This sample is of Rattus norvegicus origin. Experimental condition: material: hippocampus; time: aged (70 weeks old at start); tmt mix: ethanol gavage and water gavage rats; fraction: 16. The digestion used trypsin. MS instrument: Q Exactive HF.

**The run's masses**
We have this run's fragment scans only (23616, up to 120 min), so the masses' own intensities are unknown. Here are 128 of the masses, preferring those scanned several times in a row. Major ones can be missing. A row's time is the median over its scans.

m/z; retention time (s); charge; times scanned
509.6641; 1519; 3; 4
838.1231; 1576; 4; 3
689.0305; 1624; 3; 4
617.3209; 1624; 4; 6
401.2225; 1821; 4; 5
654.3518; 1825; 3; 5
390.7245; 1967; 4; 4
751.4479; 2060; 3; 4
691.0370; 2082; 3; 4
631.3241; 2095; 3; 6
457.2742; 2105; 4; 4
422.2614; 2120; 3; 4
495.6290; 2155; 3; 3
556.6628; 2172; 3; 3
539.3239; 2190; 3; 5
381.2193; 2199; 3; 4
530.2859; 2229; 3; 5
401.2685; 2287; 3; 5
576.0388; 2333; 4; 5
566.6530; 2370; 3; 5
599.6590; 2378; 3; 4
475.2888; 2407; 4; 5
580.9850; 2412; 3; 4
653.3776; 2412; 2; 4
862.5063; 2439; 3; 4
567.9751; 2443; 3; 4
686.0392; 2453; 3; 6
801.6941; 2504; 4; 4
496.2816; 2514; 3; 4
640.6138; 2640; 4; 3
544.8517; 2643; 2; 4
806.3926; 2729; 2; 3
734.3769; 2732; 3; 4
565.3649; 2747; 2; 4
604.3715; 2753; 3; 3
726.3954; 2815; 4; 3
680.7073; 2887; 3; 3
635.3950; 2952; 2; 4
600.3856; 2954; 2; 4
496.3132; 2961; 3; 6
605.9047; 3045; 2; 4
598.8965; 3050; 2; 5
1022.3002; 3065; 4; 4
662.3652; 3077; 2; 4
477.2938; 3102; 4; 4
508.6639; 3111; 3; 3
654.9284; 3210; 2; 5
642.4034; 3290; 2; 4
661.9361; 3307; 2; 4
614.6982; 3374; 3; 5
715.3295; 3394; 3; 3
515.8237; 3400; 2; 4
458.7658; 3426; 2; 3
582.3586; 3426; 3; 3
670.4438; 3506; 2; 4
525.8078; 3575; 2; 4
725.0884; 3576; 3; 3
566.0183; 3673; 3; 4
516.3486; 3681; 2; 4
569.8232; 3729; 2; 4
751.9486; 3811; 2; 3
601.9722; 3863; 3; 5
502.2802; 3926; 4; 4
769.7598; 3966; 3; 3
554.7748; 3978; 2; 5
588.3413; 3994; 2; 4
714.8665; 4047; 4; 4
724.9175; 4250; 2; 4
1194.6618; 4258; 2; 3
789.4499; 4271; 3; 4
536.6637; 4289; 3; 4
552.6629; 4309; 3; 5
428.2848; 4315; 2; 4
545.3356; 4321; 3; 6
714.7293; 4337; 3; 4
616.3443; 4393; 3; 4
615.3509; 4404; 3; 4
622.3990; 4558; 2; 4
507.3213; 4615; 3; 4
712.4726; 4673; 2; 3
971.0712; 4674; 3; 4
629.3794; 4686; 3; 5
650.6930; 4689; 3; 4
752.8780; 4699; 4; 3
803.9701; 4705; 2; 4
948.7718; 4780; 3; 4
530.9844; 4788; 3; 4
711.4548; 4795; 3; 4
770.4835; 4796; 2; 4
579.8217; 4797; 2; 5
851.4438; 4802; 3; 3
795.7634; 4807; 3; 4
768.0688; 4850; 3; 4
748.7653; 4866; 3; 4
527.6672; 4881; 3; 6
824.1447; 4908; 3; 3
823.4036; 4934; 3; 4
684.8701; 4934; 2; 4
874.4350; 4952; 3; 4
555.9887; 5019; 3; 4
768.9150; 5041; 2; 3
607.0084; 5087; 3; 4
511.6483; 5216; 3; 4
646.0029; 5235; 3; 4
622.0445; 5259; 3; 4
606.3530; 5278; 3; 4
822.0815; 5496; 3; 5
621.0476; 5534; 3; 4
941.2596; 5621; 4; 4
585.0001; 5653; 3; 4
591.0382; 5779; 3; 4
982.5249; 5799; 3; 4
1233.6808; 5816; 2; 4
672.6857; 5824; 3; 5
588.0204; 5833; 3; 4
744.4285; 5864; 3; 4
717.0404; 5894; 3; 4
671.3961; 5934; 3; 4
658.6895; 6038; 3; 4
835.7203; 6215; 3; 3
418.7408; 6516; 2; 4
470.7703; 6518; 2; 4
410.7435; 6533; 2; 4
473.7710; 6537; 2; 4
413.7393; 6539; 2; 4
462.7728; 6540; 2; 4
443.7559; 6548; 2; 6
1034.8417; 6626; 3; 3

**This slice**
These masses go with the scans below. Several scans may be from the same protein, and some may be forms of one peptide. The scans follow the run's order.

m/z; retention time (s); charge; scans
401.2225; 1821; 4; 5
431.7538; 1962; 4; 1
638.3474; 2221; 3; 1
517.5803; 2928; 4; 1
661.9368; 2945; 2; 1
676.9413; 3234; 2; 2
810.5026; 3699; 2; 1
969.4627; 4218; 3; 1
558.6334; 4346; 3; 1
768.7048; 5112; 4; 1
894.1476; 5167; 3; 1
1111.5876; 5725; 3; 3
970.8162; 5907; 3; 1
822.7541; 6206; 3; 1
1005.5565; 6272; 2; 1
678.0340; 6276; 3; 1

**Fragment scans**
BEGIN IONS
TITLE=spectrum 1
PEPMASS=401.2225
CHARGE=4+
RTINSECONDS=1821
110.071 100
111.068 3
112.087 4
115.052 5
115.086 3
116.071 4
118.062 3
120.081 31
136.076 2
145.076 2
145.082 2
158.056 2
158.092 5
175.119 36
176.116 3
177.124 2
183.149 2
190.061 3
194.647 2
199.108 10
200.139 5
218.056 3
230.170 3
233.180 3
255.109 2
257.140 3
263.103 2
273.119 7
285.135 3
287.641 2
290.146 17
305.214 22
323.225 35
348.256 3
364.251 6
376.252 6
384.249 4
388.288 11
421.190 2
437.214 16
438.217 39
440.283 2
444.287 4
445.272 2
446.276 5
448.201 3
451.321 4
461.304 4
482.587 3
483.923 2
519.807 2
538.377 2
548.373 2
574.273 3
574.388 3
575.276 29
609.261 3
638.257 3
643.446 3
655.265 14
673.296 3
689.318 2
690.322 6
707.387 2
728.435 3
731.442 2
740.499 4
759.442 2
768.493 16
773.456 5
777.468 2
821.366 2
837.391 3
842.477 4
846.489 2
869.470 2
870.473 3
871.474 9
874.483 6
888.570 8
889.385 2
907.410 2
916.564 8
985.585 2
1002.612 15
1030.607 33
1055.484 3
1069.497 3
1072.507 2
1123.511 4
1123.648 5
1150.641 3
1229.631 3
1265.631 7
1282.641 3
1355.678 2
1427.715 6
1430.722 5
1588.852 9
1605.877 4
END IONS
Best match: not identified

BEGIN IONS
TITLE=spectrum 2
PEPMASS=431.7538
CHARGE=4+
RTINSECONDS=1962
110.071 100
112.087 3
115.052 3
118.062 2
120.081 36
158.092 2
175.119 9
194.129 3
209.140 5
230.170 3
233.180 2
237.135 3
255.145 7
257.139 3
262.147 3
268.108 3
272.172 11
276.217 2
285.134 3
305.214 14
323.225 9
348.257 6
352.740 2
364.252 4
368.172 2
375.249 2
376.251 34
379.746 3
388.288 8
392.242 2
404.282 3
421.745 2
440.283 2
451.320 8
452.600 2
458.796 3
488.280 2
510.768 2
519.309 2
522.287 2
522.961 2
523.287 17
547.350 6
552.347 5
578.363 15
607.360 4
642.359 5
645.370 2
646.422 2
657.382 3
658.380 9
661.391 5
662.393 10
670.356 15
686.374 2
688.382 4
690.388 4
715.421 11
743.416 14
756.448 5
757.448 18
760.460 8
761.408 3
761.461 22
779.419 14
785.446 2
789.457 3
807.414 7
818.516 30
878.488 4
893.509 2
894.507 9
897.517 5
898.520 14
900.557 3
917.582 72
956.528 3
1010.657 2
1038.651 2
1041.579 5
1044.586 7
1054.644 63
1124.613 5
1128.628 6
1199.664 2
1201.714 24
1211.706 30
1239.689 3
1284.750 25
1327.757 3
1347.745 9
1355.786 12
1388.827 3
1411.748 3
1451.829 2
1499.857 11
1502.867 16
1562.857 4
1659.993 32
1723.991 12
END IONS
Best match: [+304.2071]-AM[+15.9949]FHVNK[+304.2071]PR
How sure: 0.99
Peak identities:
- imm. H, 110.071
- imm. R-NH3, 112.087
- imm. F, 120.081
- y1-NH3, 158.092
- y1, 175.119
- int. HV-CO, 209.140
- int. HV, 237.135
- y2-NH3, 255.145
- int. FH-CO, 257.139
- y2, 272.172
- int. FH, 285.134
- whole tag, 305.214
- a1, 348.257
- y3++, 352.740
- b1, 376.251
- b6++, 510.768
- y6-NH3++, 519.309
- b2, 523.287
- int. NK[+304.2071], 547.350
- a3, 642.359
- int. VNK[+304.2071], 646.422
- b3, 670.356
- b4-CH4SO, 743.416
- a4, 779.419
- b4, 807.414
- y4, 818.516
- y5-NH3, 900.557
- y5, 917.582
- b6-CH4SO, 956.528
- y6, 1054.644
- y7, 1201.714
- y8-CH4SO, 1284.750
- b7-CH4SO, 1388.827
- p, 1723.991

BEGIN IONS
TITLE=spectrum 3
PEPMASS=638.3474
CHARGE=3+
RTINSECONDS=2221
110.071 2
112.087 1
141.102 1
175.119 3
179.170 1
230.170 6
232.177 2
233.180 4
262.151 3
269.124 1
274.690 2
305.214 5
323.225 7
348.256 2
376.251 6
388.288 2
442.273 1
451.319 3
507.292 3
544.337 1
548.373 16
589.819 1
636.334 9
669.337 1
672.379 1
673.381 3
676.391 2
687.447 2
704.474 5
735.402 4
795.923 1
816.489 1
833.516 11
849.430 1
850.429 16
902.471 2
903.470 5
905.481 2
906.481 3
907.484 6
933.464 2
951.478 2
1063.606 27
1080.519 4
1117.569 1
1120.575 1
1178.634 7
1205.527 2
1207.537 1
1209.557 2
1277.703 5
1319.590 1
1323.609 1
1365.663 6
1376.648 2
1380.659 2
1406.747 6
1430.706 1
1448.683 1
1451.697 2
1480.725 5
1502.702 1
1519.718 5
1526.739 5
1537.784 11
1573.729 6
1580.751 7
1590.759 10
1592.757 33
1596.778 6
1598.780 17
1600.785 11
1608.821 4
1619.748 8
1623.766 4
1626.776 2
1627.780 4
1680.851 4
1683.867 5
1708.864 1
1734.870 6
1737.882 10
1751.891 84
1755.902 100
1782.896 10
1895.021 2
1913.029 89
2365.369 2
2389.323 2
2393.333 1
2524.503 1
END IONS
Best match: [+304.2071]-AMEVDTEERPK[+304.2071]
How sure: 0.99
Peak identities:
- imm. R-NH3, 112.087
- y2++, 274.690
- whole tag, 305.214
- a1, 348.256
- b1, 376.251
- y1, 451.319
- b2, 507.292
- y2, 548.373
- y7++, 589.819
- b3, 636.334
- y3-NH3, 687.447
- y3, 704.474
- b4, 735.402
- y4-NH3, 816.489
- y4, 833.516
- b5, 850.429
- b6-H2O, 933.464
- b6, 951.478
- y6, 1063.606
- b7, 1080.519
- y7, 1178.634
- b8, 1209.557
- y8, 1277.703
- b9, 1365.663
- y9, 1406.747
- y10, 1537.784
- p, 1913.029

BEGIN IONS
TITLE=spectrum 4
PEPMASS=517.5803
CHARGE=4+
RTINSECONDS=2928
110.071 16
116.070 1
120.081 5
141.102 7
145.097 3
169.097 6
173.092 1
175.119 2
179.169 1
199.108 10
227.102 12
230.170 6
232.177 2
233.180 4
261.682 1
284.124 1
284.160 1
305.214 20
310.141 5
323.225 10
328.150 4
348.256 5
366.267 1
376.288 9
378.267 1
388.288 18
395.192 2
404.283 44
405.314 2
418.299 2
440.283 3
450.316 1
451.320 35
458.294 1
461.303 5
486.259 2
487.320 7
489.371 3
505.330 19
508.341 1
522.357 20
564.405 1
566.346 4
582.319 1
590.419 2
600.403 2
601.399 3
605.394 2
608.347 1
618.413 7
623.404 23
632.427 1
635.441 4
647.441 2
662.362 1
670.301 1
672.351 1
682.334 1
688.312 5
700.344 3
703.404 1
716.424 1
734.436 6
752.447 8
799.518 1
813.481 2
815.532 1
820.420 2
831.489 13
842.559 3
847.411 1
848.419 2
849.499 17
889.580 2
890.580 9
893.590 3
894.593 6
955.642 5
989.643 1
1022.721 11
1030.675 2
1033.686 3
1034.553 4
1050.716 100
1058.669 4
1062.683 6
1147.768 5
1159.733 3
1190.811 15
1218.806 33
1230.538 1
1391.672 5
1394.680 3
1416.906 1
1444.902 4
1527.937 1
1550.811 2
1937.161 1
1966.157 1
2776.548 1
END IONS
Best match: [+304.2071]-VTIK[+304.2071]PAPETAK[+304.2071]
How sure: 0.99
Peak identities:
- int. PA-CO, 141.102
- int. TA-CO, 145.097
- int. PA, 169.097
- int. TA, 173.092
- int. PE-CO, 199.108
- int. PE, 227.102
- y2++, 261.682
- whole tag, 305.214
- int. PET-H2O, 310.141
- int. PET, 328.150
- a1, 376.288
- int. PAPE, 395.192
- b1, 404.283
- y1, 451.320
- b2-H2O, 487.320
- b2, 505.330
- y2, 522.357
- a3, 590.419
- b3-H2O, 600.403
- b6-NH3++, 601.399
- y3-H2O, 605.394
- b3, 618.413
- y3, 623.404
- int. TIK[+304.2071], 647.441
- y4-H2O, 734.436
- y4, 752.447
- y5-H2O, 831.489
- y5, 849.499
- a4, 1022.721
- b4-NH3, 1033.686
- b4, 1050.716
- b5, 1147.768
- a6, 1190.811
- b6, 1218.806
- a8, 1416.906
- b8, 1444.902
- b9-H2O, 1527.937

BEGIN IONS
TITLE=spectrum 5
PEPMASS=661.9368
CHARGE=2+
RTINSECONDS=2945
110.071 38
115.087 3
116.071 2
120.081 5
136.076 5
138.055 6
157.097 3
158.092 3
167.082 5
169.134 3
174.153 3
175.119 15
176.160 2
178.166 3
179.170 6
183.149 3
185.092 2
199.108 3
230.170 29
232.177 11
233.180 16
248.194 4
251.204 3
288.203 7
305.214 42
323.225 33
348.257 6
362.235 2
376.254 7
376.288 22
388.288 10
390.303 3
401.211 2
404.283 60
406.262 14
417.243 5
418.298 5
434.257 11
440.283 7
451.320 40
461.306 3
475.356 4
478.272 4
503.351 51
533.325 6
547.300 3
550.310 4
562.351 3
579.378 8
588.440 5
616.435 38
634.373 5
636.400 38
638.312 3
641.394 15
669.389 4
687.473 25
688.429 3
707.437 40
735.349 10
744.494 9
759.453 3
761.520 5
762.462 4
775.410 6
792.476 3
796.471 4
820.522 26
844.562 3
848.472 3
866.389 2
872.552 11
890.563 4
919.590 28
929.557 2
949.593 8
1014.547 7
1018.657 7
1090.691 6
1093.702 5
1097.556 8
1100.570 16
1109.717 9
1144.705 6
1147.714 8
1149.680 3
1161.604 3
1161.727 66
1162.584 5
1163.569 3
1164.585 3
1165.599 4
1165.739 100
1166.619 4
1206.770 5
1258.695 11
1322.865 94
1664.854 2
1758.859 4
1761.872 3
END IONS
Best match: [+304.2071]-VVIAGQK[+304.2071]
How sure: 0.99
Peak identities:
- whole tag, 305.214
- a1, 376.288
- b1, 404.283
- y1, 451.320
- a2, 475.356
- b2, 503.351
- y2-NH3, 562.351
- y2, 579.378
- a3, 588.440
- b3, 616.435
- y3, 636.400
- b4, 687.473
- y4, 707.437
- b5, 744.494
- y5, 820.522
- a6, 844.562
- b6, 872.552
- y6, 919.590
- p, 1322.865

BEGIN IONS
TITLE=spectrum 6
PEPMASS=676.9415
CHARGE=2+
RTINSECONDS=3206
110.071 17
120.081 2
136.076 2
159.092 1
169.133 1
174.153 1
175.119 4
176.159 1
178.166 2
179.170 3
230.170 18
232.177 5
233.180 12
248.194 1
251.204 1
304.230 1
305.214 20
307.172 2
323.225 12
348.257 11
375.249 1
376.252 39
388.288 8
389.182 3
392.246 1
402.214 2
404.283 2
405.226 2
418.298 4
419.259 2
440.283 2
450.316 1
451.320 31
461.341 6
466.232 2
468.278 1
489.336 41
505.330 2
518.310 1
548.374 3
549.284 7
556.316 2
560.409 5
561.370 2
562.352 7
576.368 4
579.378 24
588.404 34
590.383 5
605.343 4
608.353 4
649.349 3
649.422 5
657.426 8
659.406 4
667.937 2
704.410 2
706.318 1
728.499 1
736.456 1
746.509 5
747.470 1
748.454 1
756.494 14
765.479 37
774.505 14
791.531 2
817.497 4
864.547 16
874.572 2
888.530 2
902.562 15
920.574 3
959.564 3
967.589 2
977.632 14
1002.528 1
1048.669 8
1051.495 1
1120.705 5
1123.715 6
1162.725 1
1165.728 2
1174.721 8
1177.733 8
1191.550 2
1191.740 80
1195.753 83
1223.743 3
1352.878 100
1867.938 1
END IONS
Best match: [+304.2071]-ALVSVQK[+304.2071]
How sure: 0.98
Peak identities:
- whole tag, 305.214
- a1, 348.257
- b1, 376.252
- y1, 451.320
- a2, 461.341
- b2, 489.336
- a3, 560.409
- y2-H2O, 561.370
- y2-NH3, 562.352
- y2, 579.378
- b3, 588.404
- b4-H2O, 657.426
- p-H2O++, 667.937
- a5, 746.509
- y4-H2O, 747.470
- y4-NH3, 748.454
- b5-H2O, 756.494
- y4, 765.479
- b5, 774.505
- y5, 864.547
- a6, 874.572
- b6, 902.562
- y6, 977.632
- p, 1352.878

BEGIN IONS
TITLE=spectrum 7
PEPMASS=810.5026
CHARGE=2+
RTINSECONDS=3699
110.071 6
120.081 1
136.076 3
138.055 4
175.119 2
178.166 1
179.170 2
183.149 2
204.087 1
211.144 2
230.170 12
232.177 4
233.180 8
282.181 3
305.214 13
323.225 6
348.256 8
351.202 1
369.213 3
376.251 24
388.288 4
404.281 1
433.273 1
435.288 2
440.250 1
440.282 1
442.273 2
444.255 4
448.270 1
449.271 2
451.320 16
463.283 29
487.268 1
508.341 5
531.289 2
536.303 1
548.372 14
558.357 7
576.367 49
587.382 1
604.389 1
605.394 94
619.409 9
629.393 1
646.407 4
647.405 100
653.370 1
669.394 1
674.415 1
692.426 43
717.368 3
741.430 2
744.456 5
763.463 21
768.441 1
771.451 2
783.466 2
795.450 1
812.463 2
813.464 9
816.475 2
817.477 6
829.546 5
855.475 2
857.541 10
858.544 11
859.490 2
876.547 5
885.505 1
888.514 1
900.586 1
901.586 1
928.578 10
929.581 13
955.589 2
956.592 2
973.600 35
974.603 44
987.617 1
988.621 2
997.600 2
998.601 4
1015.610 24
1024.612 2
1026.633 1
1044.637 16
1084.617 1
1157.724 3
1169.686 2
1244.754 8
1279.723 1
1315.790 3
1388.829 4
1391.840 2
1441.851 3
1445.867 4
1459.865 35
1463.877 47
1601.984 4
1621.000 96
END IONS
Best match: [+304.2071]-ASLAPLASPGK[+304.2071]
How sure: 0.99
Peak identities:
- int. PL-CO, 183.149
- int. PL, 211.144
- int. LAP, 282.181
- whole tag, 305.214
- a1, 348.256
- int. SLAP, 369.213
- b1, 376.251
- a2, 435.288
- y1, 451.320
- b2, 463.283
- y2, 508.341
- a3, 548.372
- b3-H2O, 558.357
- b3, 576.367
- y3-H2O, 587.382
- y3, 605.394
- a4, 619.409
- b4-H2O, 629.393
- b4, 647.405
- y4-H2O, 674.415
- y4, 692.426
- b5, 744.456
- y5, 763.463
- a6, 829.546
- b6, 857.541
- y6-H2O, 858.544
- y6, 876.547
- a7, 900.586
- a7 13C, 901.586
- b7, 928.578
- y7-H2O, 955.589
- y7-H2O 13C, 956.592
- y7, 973.600
- a8, 987.617
- b8-H2O, 997.600
- b8, 1015.610
- y8-H2O, 1026.633
- y8, 1044.637
- y9, 1157.724
- b10, 1169.686
- y10, 1244.754

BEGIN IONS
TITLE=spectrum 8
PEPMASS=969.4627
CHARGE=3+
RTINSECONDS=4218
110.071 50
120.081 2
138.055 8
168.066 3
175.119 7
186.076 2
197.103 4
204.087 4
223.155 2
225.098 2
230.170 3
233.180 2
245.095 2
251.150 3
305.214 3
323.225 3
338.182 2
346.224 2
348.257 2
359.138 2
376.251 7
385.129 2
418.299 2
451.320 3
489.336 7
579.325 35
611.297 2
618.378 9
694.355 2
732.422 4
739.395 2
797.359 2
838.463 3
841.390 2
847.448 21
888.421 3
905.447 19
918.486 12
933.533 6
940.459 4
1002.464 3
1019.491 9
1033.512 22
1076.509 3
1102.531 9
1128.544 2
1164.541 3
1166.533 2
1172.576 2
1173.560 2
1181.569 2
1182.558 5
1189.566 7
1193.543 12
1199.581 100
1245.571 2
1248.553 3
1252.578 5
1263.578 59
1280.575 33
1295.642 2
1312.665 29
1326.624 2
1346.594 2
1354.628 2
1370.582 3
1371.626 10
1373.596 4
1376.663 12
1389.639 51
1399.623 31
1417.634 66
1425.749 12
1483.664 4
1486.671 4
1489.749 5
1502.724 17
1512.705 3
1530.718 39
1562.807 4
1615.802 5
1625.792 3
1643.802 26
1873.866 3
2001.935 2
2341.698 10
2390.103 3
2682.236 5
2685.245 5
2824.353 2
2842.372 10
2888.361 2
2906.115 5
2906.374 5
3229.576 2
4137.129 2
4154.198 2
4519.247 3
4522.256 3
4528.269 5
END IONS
Best match: [+304.2071]-ALENDADC[+57.0215]SHLLPM[+15.9949]NPNDGSLFR
How sure: 0.99
Peak identities:
- imm. H, 110.071
- imm. F, 120.081
- y1, 175.119
- int. SH-CO, 197.103
- int. HL-CO, 223.155
- int. SH, 225.098
- int. PM[+15.9949], 245.095
- int. HL, 251.150
- whole tag, 305.214
- int. SHL, 338.182
- a1, 348.257
- int. PM[+15.9949]N, 359.138
- b1, 376.251
- int. C[+57.0215]SH, 385.129
- b2, 489.336
- y5, 579.325
- b3, 618.378
- y6, 694.355
- b4, 732.422
- b5, 847.448
- y8-NH3, 888.421
- y8, 905.447
- b6, 918.486
- y9-NH3, 1002.464
- y9, 1019.491
- b7, 1033.512
- y10-CH4SO, 1102.531
- b18++, 1164.541
- y10, 1166.533
- b8, 1193.543
- y11-CH4SO, 1199.581
- y11-H2O, 1245.571
- a9, 1252.578
- y11, 1263.578
- b9, 1280.575
- y12-CH4SO, 1312.665
- y12, 1376.663
- a10, 1389.639
- b10-H2O, 1399.623
- b10, 1417.634
- y13-CH4SO, 1425.749
- y13, 1489.749
- a11, 1502.724
- b11-H2O, 1512.705
- b11, 1530.718
- y14-CH4SO, 1562.807
- a12, 1615.802
- b12-H2O, 1625.792
- b12, 1643.802
- y16, 1873.866
- b15, 2001.935
- p, 2906.374

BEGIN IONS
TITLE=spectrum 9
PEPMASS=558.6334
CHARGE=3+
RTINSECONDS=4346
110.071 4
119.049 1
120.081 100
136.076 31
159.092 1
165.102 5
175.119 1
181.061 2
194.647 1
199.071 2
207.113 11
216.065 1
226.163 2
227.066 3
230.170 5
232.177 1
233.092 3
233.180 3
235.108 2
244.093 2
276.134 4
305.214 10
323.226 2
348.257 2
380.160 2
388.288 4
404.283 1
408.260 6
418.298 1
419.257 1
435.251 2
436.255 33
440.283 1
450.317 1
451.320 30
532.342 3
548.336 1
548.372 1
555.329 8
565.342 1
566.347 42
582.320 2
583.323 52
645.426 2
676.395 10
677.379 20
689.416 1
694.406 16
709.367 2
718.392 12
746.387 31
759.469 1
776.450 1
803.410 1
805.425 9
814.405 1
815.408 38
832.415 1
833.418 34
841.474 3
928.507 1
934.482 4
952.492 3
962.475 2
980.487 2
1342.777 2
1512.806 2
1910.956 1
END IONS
Best match: [+304.2071]-MFYSFQDK[+304.2071]
How sure: 0.99
Peak identities:
- imm. F, 120.081
- imm. Y, 136.076
- int. SF-CO, 207.113
- y1++, 226.163
- int. SF, 235.108
- int. QD, 244.093
- int. FQ, 276.134
- whole tag, 305.214
- a1, 408.260
- b1, 436.255
- y1, 451.320
- y2-H2O, 548.336
- a2, 555.329
- y2, 566.347
- b2, 583.323
- y3-H2O, 676.395
- y3-NH3, 677.379
- y3, 694.406
- a3, 718.392
- b3, 746.387
- a4, 805.425
- b4-H2O, 815.408
- b4, 833.418
- y4, 841.474
- y5, 928.507
- a5, 952.492
- b5-H2O, 962.475
- b5, 980.487

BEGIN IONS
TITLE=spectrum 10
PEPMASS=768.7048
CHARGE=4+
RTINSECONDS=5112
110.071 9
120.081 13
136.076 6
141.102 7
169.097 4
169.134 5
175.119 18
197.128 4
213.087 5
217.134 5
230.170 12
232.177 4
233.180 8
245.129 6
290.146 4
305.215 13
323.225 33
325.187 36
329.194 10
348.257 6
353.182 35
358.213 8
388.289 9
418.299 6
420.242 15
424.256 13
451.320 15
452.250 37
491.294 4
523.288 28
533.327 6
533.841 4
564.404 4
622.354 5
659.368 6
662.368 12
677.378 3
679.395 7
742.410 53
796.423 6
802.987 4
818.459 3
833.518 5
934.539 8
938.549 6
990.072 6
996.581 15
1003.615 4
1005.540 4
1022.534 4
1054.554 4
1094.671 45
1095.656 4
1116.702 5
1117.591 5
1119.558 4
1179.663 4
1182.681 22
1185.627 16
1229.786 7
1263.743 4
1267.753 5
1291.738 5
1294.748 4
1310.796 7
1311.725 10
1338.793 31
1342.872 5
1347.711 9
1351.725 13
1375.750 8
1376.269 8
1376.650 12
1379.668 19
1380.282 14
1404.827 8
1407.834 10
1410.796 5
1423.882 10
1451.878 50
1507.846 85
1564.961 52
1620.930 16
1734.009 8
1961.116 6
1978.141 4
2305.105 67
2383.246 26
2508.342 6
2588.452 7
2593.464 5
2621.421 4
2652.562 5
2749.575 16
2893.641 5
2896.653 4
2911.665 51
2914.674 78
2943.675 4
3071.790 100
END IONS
Best match: no confident match

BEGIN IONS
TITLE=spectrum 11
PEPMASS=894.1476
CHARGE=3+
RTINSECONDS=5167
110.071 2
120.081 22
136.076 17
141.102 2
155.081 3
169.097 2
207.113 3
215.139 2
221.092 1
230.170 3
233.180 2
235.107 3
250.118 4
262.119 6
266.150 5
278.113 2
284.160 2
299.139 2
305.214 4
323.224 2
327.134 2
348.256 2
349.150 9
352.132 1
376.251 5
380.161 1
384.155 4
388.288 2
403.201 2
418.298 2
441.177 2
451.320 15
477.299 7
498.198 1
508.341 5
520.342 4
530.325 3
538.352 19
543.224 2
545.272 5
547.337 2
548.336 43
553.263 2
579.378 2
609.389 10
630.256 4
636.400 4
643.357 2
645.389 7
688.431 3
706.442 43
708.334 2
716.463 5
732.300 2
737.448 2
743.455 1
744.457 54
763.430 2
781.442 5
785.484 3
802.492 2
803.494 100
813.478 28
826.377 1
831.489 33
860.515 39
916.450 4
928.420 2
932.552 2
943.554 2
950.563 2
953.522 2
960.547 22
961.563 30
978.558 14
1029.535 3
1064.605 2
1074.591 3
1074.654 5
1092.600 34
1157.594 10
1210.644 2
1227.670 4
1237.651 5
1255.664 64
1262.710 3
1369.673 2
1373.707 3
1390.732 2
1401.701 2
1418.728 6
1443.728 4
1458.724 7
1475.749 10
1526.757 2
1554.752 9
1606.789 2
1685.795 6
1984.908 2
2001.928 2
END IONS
Best match: [+304.2071]-ATAPVSFNYYGMITGPPASK[+304.2071]
How sure: 0.99
Peak identities:
- imm. F, 120.081
- imm. Y, 136.076
- int. AP-CO, 141.102
- int. GP, 155.081
- int. AP, 169.097
- int. SF-CO, 207.113
- int. IT, 215.139
- int. YG, 221.092
- int. SF, 235.107
- int. NY-CO, 250.118
- int. FN, 262.119
- int. PPA, 266.150
- int. NY, 278.113
- int. PVS, 284.160
- int. YY-CO, 299.139
- whole tag, 305.214
- int. YY, 327.134
- a1, 348.256
- int. SFN, 349.150
- int. YGM, 352.132
- b1, 376.251
- int. YYG, 384.155
- int. GMIT, 403.201
- int. NYY, 441.177
- y1, 451.320
- b2, 477.299
- int. NYYG, 498.198
- a3, 520.342
- b3-H2O, 530.325
- y2, 538.352
- int. PVSFN, 545.272
- b3, 548.336
- y3, 609.389
- b4, 645.389
- y4-H2O, 688.431
- y4, 706.442
- int. PVSFNY, 708.334
- a5, 716.463
- b5, 744.457
- y5-H2O, 785.484
- y5, 803.494
- b6-H2O, 813.478
- b6, 831.489
- y6, 860.515
- y7-H2O, 943.554
- a7, 950.563
- b7-H2O, 960.547
- y7, 961.563
- b7, 978.558
- a8, 1064.605
- b8-H2O, 1074.591
- y8, 1074.654
- b8, 1092.600
- a9, 1227.670
- b9-H2O, 1237.651
- b9, 1255.664
- y10, 1262.710
- a10, 1390.732
- b10-NH3, 1401.701
- b10, 1418.728
- b11-NH3, 1458.724
- b11, 1475.749
- b12, 1606.789

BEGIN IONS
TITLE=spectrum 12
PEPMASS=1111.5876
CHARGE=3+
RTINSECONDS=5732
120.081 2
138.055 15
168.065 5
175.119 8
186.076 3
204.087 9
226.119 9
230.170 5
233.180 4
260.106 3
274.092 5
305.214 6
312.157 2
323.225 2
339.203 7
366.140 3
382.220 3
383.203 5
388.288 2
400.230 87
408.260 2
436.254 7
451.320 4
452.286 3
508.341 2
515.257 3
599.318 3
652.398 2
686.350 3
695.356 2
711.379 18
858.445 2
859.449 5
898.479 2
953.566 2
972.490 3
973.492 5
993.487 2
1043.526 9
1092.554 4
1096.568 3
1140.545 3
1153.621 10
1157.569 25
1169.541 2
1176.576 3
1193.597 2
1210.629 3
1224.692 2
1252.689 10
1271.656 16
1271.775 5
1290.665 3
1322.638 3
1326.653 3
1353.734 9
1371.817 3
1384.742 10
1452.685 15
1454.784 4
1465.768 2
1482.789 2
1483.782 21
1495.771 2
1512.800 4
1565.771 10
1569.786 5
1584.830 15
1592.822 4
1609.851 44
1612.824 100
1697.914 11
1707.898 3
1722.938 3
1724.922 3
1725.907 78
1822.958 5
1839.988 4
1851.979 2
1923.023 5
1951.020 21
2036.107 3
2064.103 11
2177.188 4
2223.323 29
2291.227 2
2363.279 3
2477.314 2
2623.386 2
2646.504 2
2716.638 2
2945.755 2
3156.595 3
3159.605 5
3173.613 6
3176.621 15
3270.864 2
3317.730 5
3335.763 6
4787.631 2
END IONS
Best match: unknown

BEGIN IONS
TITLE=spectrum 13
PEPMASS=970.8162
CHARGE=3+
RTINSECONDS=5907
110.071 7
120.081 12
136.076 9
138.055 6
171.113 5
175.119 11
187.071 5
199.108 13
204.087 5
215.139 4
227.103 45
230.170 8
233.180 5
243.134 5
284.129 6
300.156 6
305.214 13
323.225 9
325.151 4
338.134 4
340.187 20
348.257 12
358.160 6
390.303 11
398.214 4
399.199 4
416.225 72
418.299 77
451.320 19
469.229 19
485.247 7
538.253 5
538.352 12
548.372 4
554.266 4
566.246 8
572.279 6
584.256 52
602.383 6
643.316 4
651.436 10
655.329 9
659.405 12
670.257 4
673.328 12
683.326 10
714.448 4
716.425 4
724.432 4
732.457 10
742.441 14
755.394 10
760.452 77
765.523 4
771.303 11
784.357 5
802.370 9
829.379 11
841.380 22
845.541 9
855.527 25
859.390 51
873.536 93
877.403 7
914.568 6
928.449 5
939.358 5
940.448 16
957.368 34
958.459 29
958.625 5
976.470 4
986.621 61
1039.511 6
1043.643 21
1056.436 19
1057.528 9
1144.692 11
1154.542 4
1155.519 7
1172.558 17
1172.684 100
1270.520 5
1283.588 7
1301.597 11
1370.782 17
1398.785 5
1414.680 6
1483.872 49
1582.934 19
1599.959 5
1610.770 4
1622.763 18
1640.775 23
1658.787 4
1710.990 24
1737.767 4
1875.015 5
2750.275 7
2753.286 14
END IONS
Best match: [+304.2071]-LPSGTLIGEPELEDVVGETSS[+79.9663]PGSR
How sure: 0.98
Peak identities:
- int. IG, 171.113
- y1, 175.119
- int. GE, 187.071
- int. EP-CO, 199.108
- int. TL, 215.139
- int. EP, 227.103
- int. EL, 243.134
- int. IGE, 300.156
- whole tag, 305.214
- int. PEL, 340.187
- int. LED, 358.160
- a1, 390.303
- y4-H2O, 398.214
- y4-NH3, 399.199
- y4, 416.225
- b1, 418.299
- int. EPEL, 469.229
- y5-H3PO4, 485.247
- y6-H3PO4, 572.279
- int. PELED, 584.256
- b3, 602.383
- b4, 659.405
- y6, 670.257
- y7-H3PO4, 673.328
- int. PELEDV, 683.326
- a5, 732.457
- b5-H2O, 742.441
- b5, 760.452
- y7, 771.303
- y8-H3PO4, 802.370
- a6, 845.541
- b6-H2O, 855.527
- y9-H3PO4, 859.390
- b6, 873.536
- y9-H2O, 939.358
- y9, 957.368
- y10-H3PO4, 958.459
- a7, 958.625
- b7, 986.621
- b8, 1043.643
- y10, 1056.436
- y11-H3PO4, 1057.528
- a9, 1144.692
- y12-H3PO4, 1172.558
- b9, 1172.684
- y12, 1270.520
- y13-H3PO4, 1301.597
- a11, 1370.782
- b11, 1398.785
- y14-H3PO4, 1414.680
- y16-H3PO4, 1640.775

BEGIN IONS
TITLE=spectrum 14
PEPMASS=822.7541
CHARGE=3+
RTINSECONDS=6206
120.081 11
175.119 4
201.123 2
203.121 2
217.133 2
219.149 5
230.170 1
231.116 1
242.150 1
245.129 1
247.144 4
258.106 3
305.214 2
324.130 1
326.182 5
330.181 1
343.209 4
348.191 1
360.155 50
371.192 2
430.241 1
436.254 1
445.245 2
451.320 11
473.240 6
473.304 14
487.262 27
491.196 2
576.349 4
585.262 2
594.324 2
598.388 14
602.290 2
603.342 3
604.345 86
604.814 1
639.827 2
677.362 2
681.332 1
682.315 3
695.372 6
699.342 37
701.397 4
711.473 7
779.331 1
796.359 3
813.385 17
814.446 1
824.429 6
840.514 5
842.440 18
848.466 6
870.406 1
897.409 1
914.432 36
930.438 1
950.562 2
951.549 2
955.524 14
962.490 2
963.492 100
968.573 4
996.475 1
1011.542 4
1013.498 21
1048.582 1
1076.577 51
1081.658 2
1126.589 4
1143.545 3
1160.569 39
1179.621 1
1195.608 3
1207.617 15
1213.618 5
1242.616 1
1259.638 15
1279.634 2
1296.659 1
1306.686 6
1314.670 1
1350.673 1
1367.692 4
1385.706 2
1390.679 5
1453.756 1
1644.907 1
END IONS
Best match: [+304.2071]-PAMPFDLMVFVTNPDGSPAR
How sure: 0.99
Peak identities:
- imm. F, 120.081
- y1, 175.119
- int. VT, 201.123
- int. MV-CO, 203.121
- int. PF-CO, 217.133
- int. VF-CO, 219.149
- int. MV, 231.116
- int. PF, 245.129
- int. VF, 247.144
- whole tag, 305.214
- y3-NH3, 326.182
- int. FVT-H2O, 330.181
- y3, 343.209
- int. FVT, 348.191
- int. PFD, 360.155
- y4, 430.241
- int. PFDL, 473.240
- b2, 473.304
- y5, 487.262
- int. MPFD, 491.196
- a3, 576.349
- y6-NH3, 585.262
- y6, 602.290
- b3, 604.345
- y7-H2O, 681.332
- y7-NH3, 682.315
- y7, 699.342
- b4, 701.397
- y8-NH3, 796.359
- y8, 813.385
- b5, 848.466
- y9-NH3, 897.409
- y9, 914.432
- b6, 963.492
- y10-NH3, 996.475
- y10, 1013.498
- a7, 1048.582
- b7, 1076.577
- y11-NH3, 1143.545
- y11, 1160.569
- a8, 1179.621
- b8, 1207.617
- y12-NH3, 1242.616
- y12, 1259.638
- b9, 1306.686
- y13, 1390.679
- b10, 1453.756

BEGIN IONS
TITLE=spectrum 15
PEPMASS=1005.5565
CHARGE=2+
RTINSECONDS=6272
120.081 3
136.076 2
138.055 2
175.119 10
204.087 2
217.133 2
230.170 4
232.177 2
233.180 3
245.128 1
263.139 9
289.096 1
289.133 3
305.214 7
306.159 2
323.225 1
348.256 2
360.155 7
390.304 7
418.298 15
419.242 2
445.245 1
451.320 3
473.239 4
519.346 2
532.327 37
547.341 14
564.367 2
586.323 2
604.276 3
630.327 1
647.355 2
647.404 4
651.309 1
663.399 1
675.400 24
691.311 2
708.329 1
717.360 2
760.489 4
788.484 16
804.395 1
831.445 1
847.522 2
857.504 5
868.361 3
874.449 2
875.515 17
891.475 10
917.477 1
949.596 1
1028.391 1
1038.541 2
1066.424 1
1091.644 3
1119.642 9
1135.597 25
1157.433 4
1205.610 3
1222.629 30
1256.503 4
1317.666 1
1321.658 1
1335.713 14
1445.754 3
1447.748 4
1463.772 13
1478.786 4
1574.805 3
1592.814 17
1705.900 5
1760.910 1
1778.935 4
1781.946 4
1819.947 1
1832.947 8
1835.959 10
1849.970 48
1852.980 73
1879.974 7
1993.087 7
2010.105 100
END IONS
Best match: [+304.2071]-LEQISPFPFDLIMR
How sure: 0.99
Peak identities:
- imm. F, 120.081
- y1, 175.119
- int. PF-CO, 217.133
- int. PF, 245.128
- y2-NH3, 289.133
- whole tag, 305.214
- y2, 306.159
- int. PFD, 360.155
- a1, 390.304
- b1, 418.298
- y3, 419.242
- int. ISPF, 445.245
- int. PFDL, 473.239
- a2, 519.346
- y4, 532.327
- b2, 547.341
- int. PFDLI, 586.323
- int. PFPFD, 604.276
- y5-NH3, 630.327
- y5, 647.355
- a3, 647.404
- b3, 675.400
- int. PFPFDL, 717.360
- a4, 760.489
- b4, 788.484
- a5, 847.522
- b5-H2O, 857.504
- y7-NH3, 874.449
- b5, 875.515
- y7, 891.475
- y8, 1038.541
- a7, 1091.644
- b7, 1119.642
- y9, 1135.597
- y10-NH3, 1205.610
- y10, 1222.629
- y11, 1335.713
- y12-H2O, 1445.754
- y12, 1463.772
- b10, 1478.786
- y13-H2O, 1574.805
- y13, 1592.814
- p, 2010.105

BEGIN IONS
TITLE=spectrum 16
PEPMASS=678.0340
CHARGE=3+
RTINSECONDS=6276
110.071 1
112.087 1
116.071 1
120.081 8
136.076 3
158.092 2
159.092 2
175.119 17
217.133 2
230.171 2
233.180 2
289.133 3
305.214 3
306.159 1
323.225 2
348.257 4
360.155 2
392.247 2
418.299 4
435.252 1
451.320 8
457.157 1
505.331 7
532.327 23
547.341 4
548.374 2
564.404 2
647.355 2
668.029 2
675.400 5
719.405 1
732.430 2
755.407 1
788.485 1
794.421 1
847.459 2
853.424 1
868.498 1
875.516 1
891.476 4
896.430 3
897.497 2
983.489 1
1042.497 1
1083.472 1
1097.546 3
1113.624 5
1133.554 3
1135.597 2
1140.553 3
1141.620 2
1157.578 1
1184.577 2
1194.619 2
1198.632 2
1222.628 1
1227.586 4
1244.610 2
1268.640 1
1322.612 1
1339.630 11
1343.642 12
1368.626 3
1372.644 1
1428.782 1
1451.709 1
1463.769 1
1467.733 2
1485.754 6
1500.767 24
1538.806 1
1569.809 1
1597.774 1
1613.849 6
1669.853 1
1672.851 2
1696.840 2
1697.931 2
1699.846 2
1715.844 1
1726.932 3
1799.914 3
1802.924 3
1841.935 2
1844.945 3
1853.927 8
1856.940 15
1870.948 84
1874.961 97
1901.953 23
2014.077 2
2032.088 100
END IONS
Best match: no confident match

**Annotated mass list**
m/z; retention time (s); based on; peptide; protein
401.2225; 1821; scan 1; unassigned; -
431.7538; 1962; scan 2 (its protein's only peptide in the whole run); [+304.2071]-AM[+15.9949]FHVNK[+304.2071]PR; Fetub (rests on one peptide)
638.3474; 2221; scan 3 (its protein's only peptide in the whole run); [+304.2071]-AMEVDTEERPK[+304.2071]; Nop16 (rests on one peptide)
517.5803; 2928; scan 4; [+304.2071]-VTIK[+304.2071]PAPETAK[+304.2071]; C3
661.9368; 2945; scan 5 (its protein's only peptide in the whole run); [+304.2071]-VVIAGQK[+304.2071]; Clip4 (rests on one peptide)
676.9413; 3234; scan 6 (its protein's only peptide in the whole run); [+304.2071]-ALVSVQK[+304.2071]; Abcc8 (rests on one peptide)
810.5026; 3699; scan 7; [+304.2071]-ASLAPLASPGK[+304.2071]; Rab11fip5
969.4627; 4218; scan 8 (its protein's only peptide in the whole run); [+304.2071]-ALENDADC[+57.0215]SHLLPM[+15.9949]NPNDGSLFR; Pls1 (rests on one peptide)
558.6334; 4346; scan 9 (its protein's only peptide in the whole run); [+304.2071]-MFYSFQDK[+304.2071]; Stk38 (rests on one peptide)
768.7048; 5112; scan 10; unassigned; -
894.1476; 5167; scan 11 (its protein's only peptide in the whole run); [+304.2071]-ATAPVSFNYYGMITGPPASK[+304.2071]; Brox (rests on one peptide)
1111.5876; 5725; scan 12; unassigned; -
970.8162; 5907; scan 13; [+304.2071]-LPSGTLIGEPELEDVVGETSS[+79.9663]PGSR; Rab11fip5
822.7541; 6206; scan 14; [+304.2071]-PAMPFDLMVFVTNPDGSPAR; C3
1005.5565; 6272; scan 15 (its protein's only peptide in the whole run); [+304.2071]-LEQISPFPFDLIMR; Ogdhl (rests on one peptide)
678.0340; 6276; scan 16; unassigned; -

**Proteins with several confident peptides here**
- Scans 4 and 14: 2 peptides of Complement C3 (C3, P01026). These scans cover residues 366-385 and 1365-1375 of its 1663 residues.
- Scans 7 and 13: 2 peptides of Rab11 family-interacting protein 5 (Rab11fip5, A0A0G2K1W1). These scans cover residues 624-634 and 949-973 of its 1317 residues.